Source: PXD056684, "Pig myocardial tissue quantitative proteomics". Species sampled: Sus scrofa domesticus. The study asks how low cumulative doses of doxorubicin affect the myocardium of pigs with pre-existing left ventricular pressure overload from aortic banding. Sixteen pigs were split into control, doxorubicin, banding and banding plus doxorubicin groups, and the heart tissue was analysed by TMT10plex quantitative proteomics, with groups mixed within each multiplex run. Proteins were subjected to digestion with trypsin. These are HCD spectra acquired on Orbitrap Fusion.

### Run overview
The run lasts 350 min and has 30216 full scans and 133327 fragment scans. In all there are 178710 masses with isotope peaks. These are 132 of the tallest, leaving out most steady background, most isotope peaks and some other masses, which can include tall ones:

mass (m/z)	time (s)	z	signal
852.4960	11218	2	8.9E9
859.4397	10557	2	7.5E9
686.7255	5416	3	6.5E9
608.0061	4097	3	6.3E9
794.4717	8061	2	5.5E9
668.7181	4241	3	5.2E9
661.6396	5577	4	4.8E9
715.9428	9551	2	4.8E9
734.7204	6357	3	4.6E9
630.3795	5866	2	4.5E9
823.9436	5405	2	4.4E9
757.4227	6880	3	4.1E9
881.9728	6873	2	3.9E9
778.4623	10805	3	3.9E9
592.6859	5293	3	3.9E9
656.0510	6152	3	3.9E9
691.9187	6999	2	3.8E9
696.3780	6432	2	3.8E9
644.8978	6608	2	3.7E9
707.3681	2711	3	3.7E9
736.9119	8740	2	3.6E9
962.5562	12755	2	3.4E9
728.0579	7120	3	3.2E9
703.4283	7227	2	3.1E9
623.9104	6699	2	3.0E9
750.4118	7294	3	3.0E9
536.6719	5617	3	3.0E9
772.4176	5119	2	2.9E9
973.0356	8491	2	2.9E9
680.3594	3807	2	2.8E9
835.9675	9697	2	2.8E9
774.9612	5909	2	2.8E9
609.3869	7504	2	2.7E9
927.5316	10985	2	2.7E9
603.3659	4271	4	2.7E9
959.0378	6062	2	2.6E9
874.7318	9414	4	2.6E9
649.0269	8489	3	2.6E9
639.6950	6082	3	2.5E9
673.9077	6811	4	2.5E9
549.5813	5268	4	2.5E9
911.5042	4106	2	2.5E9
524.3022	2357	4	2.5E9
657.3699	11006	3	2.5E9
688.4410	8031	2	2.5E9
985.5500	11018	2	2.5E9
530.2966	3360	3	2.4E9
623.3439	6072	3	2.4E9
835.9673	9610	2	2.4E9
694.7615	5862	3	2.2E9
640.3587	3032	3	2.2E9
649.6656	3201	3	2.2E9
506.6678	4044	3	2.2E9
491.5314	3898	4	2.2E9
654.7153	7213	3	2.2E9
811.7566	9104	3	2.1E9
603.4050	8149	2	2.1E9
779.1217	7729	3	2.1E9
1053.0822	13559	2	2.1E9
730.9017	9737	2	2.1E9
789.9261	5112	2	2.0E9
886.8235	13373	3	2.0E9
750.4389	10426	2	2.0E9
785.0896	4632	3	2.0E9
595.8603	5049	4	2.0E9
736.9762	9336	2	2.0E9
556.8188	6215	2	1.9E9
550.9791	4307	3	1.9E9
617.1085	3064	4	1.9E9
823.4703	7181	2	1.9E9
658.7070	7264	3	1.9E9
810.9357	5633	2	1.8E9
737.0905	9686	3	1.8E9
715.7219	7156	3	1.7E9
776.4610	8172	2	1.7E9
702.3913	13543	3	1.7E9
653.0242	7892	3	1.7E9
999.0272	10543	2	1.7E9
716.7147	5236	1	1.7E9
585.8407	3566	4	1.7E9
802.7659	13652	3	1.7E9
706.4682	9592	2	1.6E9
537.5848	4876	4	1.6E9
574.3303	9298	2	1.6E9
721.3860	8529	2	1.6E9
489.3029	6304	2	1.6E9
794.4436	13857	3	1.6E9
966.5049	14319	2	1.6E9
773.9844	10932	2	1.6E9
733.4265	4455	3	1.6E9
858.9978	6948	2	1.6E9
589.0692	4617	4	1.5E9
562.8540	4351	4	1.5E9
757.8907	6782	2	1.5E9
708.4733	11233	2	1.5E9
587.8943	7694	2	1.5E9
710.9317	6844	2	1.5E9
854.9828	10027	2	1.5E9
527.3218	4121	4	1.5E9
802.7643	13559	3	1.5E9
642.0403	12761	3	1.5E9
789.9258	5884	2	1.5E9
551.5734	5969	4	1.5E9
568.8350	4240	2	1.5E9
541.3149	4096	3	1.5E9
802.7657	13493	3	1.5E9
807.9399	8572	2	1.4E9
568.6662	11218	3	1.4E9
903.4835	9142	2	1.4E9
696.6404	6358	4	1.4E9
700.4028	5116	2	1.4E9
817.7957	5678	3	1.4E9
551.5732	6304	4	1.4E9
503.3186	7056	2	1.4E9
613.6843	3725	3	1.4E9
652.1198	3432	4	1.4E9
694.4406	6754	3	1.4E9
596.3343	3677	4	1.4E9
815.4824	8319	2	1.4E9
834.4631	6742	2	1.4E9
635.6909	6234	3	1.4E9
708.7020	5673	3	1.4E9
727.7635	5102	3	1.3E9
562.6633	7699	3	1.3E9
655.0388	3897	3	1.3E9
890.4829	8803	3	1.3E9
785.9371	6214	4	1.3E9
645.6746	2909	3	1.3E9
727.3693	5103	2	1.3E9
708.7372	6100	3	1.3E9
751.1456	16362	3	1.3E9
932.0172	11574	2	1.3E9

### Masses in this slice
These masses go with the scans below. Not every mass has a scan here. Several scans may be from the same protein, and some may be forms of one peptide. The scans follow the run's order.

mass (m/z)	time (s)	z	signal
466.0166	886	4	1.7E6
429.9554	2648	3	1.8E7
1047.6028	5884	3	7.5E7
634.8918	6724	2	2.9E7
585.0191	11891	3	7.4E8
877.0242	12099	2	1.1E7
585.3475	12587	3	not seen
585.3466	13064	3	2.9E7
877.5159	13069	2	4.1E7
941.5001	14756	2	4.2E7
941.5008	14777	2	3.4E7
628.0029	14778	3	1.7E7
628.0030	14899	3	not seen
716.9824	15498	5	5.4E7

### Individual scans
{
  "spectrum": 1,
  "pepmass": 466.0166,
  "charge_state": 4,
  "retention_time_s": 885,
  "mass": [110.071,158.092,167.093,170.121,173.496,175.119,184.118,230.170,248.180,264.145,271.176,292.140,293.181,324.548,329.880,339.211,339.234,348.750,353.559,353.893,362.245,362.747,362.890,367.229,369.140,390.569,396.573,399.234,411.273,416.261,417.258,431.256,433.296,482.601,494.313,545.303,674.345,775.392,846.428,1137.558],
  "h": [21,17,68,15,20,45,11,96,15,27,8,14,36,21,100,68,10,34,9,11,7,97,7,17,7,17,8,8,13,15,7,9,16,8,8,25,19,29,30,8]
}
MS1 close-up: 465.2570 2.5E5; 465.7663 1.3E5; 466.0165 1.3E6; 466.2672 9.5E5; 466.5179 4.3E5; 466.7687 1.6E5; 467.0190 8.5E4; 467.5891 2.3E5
Fragment matches:
m/z 110.071: immonium H
m/z 158.092: y1-NH3
m/z 175.119: y1
m/z 184.118: b1++
m/z 230.170: cleaved tag
m/z 264.145: internal PH(+57.02)-CO
m/z 271.176: y2-NH3
m/z 292.140: internal PH(+57.02)
m/z 339.211: b4+++
m/z 339.234: a1
m/z 362.747: b2++
m/z 362.890: b5+++
m/z 367.229: b1
m/z 396.573: b6+++
m/z 399.234: y3-NH3
m/z 411.273: b3++
m/z 416.261: y3
m/z 482.601: b8+++
m/z 545.303: y4
m/z 674.345: y5
m/z 775.392: y6
m/z 846.428: y7
m/z 1137.558: y9
First choice: (+229.16)-HK(+229.16)PH(+57.02)ATEEQLR
Confidence: strong

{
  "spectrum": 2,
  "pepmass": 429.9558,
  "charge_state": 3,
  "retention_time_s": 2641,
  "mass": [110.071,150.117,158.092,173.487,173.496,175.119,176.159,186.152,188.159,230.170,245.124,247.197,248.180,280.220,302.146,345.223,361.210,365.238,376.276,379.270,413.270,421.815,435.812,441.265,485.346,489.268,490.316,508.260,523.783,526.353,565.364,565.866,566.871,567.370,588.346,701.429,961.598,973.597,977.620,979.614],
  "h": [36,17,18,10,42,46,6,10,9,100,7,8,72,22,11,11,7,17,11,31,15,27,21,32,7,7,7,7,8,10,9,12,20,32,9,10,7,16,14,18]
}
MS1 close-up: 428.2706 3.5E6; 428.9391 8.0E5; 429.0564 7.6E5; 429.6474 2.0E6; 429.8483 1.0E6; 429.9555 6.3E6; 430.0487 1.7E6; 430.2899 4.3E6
Fragment matches:
m/z 158.092: y1-NH3
m/z 175.119: y1
m/z 230.170: cleaved tag
m/z 245.124: y2-NH3
m/z 302.146: y3-NH3
m/z 379.270: b3++
m/z 435.812: b4++
m/z 485.346: b5++
m/z 588.346: y6
m/z 701.429: y7
First choice: (+229.16)-K(+229.16)LGLVGSR
Confidence: very strong

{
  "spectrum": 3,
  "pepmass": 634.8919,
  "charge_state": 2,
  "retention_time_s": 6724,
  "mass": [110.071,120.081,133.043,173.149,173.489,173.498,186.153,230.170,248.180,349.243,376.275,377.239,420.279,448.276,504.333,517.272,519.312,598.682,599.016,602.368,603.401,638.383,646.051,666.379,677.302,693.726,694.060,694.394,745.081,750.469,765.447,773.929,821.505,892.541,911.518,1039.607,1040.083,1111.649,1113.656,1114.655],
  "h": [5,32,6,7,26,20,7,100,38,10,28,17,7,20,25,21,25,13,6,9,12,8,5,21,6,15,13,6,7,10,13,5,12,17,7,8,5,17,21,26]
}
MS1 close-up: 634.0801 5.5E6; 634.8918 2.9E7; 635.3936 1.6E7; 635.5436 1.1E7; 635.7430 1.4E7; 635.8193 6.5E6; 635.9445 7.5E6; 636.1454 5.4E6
Fragment matches:
m/z 120.081: immonium F
m/z 230.170: cleaved tag
m/z 349.243: a1
m/z 376.275: y1
m/z 377.239: b1
m/z 420.279: a2
m/z 448.276: b2
m/z 504.333: y2
m/z 519.312: b3
m/z 603.401: y3
m/z 638.383: a4
m/z 666.379: b4
m/z 750.469: y4
m/z 765.447: b5
m/z 821.505: y5
m/z 892.541: y6
First choice: (+229.16)-FAAFVQK(+229.16)
Confidence: very strong

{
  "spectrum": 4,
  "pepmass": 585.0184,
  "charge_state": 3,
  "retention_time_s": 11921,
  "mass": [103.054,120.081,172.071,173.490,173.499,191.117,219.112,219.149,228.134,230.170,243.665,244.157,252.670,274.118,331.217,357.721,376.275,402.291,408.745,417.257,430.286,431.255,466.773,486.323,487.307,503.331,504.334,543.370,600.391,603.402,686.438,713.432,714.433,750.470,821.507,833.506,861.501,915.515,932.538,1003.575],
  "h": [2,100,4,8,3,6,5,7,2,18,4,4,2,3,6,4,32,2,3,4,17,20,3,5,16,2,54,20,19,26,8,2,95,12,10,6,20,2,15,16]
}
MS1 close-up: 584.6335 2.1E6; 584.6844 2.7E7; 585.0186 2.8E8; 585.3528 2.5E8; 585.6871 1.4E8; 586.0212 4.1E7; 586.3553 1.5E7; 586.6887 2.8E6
Compared with scan 3, this peptide measures about 484.26 Da heavier. The peaks in common include scan 3's y1, y2, y3, y4 and y5. Shifted by that mass: scan 3's b1 to 861.501 (b6 here), b2 to 932.538 (b7 here), b3 to 1003.575 (b8 here).
Fragment matches:
m/z 120.081: immonium F
m/z 172.071: internal GN
m/z 191.117: internal FA-CO
m/z 219.112: internal FA
m/z 228.134: internal VQ
m/z 230.170: cleaved tag
m/z 244.157: y2-NH3++
m/z 252.670: y2++
m/z 331.217: b1
m/z 376.275: y1
m/z 402.291: a2
m/z 430.286: b2
m/z 486.323: y2-H2O
m/z 487.307: y2-NH3
m/z 504.334: y2
m/z 543.370: b3
m/z 600.391: b4
m/z 603.402: y3
m/z 686.438: a5
m/z 714.433: b5
m/z 750.470: y4
m/z 821.507: y5
m/z 833.506: a6
m/z 861.501: b6
m/z 915.515: b7-NH3
m/z 932.538: b7
m/z 1003.575: b8
First choice: (+229.16)-TVLGNFAAFVQK(+229.16)
Confidence: very strong

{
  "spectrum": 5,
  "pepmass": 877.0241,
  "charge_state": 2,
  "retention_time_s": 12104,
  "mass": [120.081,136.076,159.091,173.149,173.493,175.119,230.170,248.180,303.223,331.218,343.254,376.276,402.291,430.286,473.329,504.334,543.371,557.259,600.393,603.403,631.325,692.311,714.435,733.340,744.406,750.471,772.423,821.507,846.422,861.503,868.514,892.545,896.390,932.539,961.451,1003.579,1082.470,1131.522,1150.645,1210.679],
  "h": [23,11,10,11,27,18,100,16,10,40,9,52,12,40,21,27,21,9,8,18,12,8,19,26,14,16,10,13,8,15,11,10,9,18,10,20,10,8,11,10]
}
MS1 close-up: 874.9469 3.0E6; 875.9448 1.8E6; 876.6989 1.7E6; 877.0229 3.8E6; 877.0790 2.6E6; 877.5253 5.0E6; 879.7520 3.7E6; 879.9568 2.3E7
The same neutral mass as scan 4, at another charge, but 3 min later. Shared peaks include scan 4's b6, b7, b8, y1, y2, y3, y4 and y5.
Fragment matches:
m/z 120.081: immonium F
m/z 230.170: cleaved tag
m/z 303.223: a1
m/z 331.218: b1
m/z 376.276: y1
m/z 402.291: a2
m/z 430.286: b2
m/z 504.334: y2
m/z 543.371: b3
m/z 600.393: b4
m/z 603.403: y3
m/z 714.435: b5
m/z 750.471: y4
m/z 821.507: y5
m/z 861.503: b6
m/z 868.514: precursor-NH3++
m/z 892.545: y6
m/z 932.539: b7
m/z 1003.579: b8
m/z 1150.645: b9
m/z 1210.679: y9
First choice: (+229.16)-TVLGNFAAFVQK(+229.16)
Confidence: very strong

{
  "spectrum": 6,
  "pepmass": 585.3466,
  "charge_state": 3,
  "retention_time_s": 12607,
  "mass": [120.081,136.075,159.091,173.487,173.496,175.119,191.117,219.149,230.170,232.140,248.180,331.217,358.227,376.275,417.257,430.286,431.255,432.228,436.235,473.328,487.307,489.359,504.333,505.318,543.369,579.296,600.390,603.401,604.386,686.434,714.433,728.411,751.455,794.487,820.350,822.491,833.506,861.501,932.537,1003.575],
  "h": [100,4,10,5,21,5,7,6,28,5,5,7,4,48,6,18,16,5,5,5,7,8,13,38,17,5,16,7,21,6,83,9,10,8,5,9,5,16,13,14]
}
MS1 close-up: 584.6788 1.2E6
Relative to scan 5, the neutral mass is about 0.98 Da heavier. The peaks in common include scan 5's b2, b3, b4, b5, b6, b7, b8 and y1. Moved by the same mass: that scan's y2 to 505.318, y3 to 604.386, y4 to 751.455, y5 to 822.491.
Fragment matches:
m/z 120.081: immonium F
m/z 230.170: cleaved tag
m/z 331.217: b1
m/z 376.275: y1
m/z 430.286: b2
m/z 487.307: y2-H2O
m/z 505.318: y2
m/z 543.369: b3
m/z 600.390: b4
m/z 604.386: y3
m/z 686.434: a5
m/z 714.433: b5
m/z 751.455: y4
m/z 822.491: y5
m/z 833.506: a6
m/z 861.501: b6
m/z 932.537: b7
m/z 1003.575: b8
First choice: (+229.16)-TVLGNFAAFVQ(+0.98)K(+229.16)
Confidence: very strong

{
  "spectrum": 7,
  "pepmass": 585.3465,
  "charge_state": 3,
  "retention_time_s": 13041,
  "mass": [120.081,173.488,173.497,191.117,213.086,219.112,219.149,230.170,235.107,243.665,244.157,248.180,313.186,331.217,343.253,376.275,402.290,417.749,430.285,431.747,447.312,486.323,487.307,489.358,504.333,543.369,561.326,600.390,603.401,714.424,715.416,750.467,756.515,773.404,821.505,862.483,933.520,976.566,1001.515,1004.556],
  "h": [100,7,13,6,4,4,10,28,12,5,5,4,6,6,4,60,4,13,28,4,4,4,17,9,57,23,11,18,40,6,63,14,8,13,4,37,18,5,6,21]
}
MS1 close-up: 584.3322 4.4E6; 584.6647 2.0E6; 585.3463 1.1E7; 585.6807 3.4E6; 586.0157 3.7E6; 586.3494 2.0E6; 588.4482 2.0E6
The same precursor as scan 6, but 7 min later. A modification may sit on another residue here, which would move the fragments between the two sites. Recurring here: scan 6's b1, b2, b3, b4 and y1.
Fragment matches:
m/z 120.081: immonium F
m/z 191.117: internal FA-CO
m/z 219.112: internal FA
m/z 230.170: cleaved tag
m/z 244.157: y2-NH3++
m/z 331.217: b1
m/z 376.275: y1
m/z 402.290: a2
m/z 430.285: b2
m/z 486.323: y2-H2O
m/z 487.307: y2-NH3
m/z 504.333: y2
m/z 543.369: b3
m/z 600.390: b4
m/z 603.401: y3
m/z 715.416: b5
m/z 750.467: y4
m/z 821.505: y5
m/z 862.483: b6
m/z 933.520: b7
m/z 976.566: a8
m/z 1004.556: b8
First choice: (+229.16)-TVLGN(+0.98)FAAFVQK(+229.16)
Confidence: very strong

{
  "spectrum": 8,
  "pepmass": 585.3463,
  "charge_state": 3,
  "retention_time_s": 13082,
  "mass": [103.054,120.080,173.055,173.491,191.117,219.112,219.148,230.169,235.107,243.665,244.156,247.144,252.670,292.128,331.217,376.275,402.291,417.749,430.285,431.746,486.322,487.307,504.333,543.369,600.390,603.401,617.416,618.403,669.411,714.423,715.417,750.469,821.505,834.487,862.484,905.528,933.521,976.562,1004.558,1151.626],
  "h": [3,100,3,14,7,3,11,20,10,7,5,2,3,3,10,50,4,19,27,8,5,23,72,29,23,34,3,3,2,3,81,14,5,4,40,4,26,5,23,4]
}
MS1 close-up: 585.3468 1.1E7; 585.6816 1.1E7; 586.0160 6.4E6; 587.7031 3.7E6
Same precursor as scan 7. The peaks in common include that scan's b6, b7, b8, y1, y2, y3, y4 and y5.
Fragment matches:
m/z 120.080: immonium F
m/z 173.055: internal GN(+0.98)
m/z 191.117: internal FA-CO
m/z 219.112: internal FA
m/z 219.148: internal FV-CO
m/z 230.169: cleaved tag
m/z 244.156: y2-NH3++
m/z 247.144: internal FV
m/z 252.670: y2++
m/z 331.217: b1
m/z 376.275: y1
m/z 402.291: a2
m/z 430.285: b2
m/z 486.322: y2-H2O
m/z 487.307: y2-NH3
m/z 504.333: y2
m/z 543.369: b3
m/z 600.390: b4
m/z 603.401: y3
m/z 715.417: b5
m/z 750.469: y4
m/z 821.505: y5
m/z 834.487: a6
m/z 862.484: b6
m/z 905.528: a7
m/z 933.521: b7
m/z 976.562: a8
m/z 1004.558: b8
m/z 1151.626: b9
First choice: (+229.16)-TVLGN(+0.98)FAAFVQK(+229.16)
Confidence: very strong

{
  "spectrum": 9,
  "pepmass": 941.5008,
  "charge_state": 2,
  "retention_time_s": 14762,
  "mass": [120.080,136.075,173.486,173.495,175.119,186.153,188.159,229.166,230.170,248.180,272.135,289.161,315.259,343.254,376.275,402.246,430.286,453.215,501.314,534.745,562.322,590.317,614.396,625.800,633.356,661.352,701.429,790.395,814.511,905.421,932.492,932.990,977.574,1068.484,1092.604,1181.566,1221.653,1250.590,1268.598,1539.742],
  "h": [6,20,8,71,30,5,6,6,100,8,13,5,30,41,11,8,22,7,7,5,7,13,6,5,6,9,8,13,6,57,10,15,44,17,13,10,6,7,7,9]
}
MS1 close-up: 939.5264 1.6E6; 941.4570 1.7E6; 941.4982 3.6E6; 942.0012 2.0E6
Fragment matches:
m/z 136.075: immonium Y
m/z 175.119: y1
m/z 230.170: cleaved tag
m/z 272.135: y2-NH3
m/z 289.161: y2
m/z 315.259: a1
m/z 343.254: b1
m/z 402.246: y3
m/z 430.286: b2
m/z 501.314: y4
m/z 562.322: a3
m/z 590.317: b3
m/z 614.396: y5
m/z 633.356: a4
m/z 661.352: b4
m/z 701.429: y6
m/z 790.395: b5
m/z 814.511: y7
m/z 905.421: b6
m/z 932.492: precursor-H2O++
m/z 932.990: precursor-NH3++
m/z 977.574: y8
m/z 1068.484: b7
m/z 1092.604: y9
m/z 1181.566: b8
m/z 1221.653: y10
m/z 1250.590: b9-H2O
m/z 1268.598: b9
m/z 1539.742: y13
First choice: (+229.16)-LSC(+57.02)AEDYLSLVLNR
Confidence: very strong

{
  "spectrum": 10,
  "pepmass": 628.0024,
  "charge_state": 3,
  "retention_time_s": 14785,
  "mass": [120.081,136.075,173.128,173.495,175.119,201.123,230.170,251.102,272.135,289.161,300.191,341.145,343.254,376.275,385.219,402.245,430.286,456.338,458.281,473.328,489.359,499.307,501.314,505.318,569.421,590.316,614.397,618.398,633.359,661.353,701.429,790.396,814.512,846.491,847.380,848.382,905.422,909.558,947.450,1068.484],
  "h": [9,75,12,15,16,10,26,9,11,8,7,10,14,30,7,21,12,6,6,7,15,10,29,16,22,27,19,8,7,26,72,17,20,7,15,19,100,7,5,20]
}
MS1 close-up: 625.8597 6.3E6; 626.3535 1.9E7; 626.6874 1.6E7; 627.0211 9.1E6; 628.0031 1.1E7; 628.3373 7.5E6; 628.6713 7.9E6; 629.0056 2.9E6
Same neutral mass as scan 9, in a different charge state and at about the same time. Shared peaks include that scan's b7, y1, y2, y3, y4, y5, y6 and y7.
Fragment matches:
m/z 136.075: immonium Y
m/z 173.128: internal LS-CO
m/z 175.119: y1
m/z 201.123: internal LS
m/z 230.170: cleaved tag
m/z 272.135: y2-NH3
m/z 289.161: y2
m/z 300.191: internal SLV
m/z 343.254: b1
m/z 385.219: y3-NH3
m/z 402.245: y3
m/z 430.286: b2
m/z 501.314: y4
m/z 590.316: b3
m/z 614.397: y5
m/z 633.359: a4
m/z 661.353: b4
m/z 701.429: y6
m/z 790.396: b5
m/z 814.512: y7
m/z 905.422: b6
m/z 1068.484: b7
First choice: (+229.16)-LSC(+57.02)AEDYLSLVLNR
Confidence: very strong

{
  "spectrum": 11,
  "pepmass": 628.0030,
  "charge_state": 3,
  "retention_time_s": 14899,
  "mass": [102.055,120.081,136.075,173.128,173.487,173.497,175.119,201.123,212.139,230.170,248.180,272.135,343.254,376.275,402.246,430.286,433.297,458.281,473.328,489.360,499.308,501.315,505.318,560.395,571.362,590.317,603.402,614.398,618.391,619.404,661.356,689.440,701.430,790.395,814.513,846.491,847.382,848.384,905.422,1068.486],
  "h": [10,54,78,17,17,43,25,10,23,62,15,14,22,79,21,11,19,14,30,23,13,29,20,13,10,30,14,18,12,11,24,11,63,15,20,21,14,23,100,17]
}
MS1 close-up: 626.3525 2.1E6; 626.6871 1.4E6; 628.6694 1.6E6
Same neutral mass as scan 9, in a different charge state, but 2 min later. Shared peaks include scan 9's b6, b7, y1, y3, y4, y5, y6 and y7.
Fragment matches:
m/z 102.055: immonium E
m/z 136.075: immonium Y
m/z 173.128: internal LS-CO
m/z 175.119: y1
m/z 201.123: internal LS
m/z 230.170: cleaved tag
m/z 272.135: y2-NH3
m/z 343.254: b1
m/z 402.246: y3
m/z 430.286: b2
m/z 501.315: y4
m/z 590.317: b3
m/z 614.398: y5
m/z 661.356: b4
m/z 701.430: y6
m/z 790.395: b5
m/z 814.513: y7
m/z 905.422: b6
m/z 1068.486: b7
First choice: (+229.16)-LSC(+57.02)AEDYLSLVLNR
Confidence: very strong

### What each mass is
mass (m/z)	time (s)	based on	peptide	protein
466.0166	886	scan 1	(+229.16)-HK(+229.16)PH(+57.02)ATEEQLR	ALB
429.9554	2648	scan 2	(+229.16)-K(+229.16)LGLVGSR	ALB
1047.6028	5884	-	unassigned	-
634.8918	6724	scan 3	(+229.16)-FAAFVQK(+229.16)	ALB
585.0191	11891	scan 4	(+229.16)-TVLGNFAAFVQK(+229.16)	ALB
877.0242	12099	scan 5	(+229.16)-TVLGNFAAFVQK(+229.16)	ALB
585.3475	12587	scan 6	(+229.16)-TVLGNFAAFVQ(+0.98)K(+229.16)	ALB
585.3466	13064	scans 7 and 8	(+229.16)-TVLGN(+0.98)FAAFVQK(+229.16)	ALB
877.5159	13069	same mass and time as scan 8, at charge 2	(+229.16)-TVLGN(+0.98)FAAFVQK(+229.16)	ALB
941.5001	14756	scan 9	(+229.16)-LSC(+57.02)AEDYLSLVLNR	ALB
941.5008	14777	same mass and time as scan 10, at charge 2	(+229.16)-LSC(+57.02)AEDYLSLVLNR	ALB
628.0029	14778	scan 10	(+229.16)-LSC(+57.02)AEDYLSLVLNR	ALB
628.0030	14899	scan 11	(+229.16)-LSC(+57.02)AEDYLSLVLNR	ALB
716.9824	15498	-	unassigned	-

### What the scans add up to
- Scans 1, 2, 3, 4, 5, 6, 7, 8, 9, 10 and 11: 5 peptides of Albumin (ALB, P08835). These scans cover residues 452-459, 469-482 and 558-580 of its 607 residues.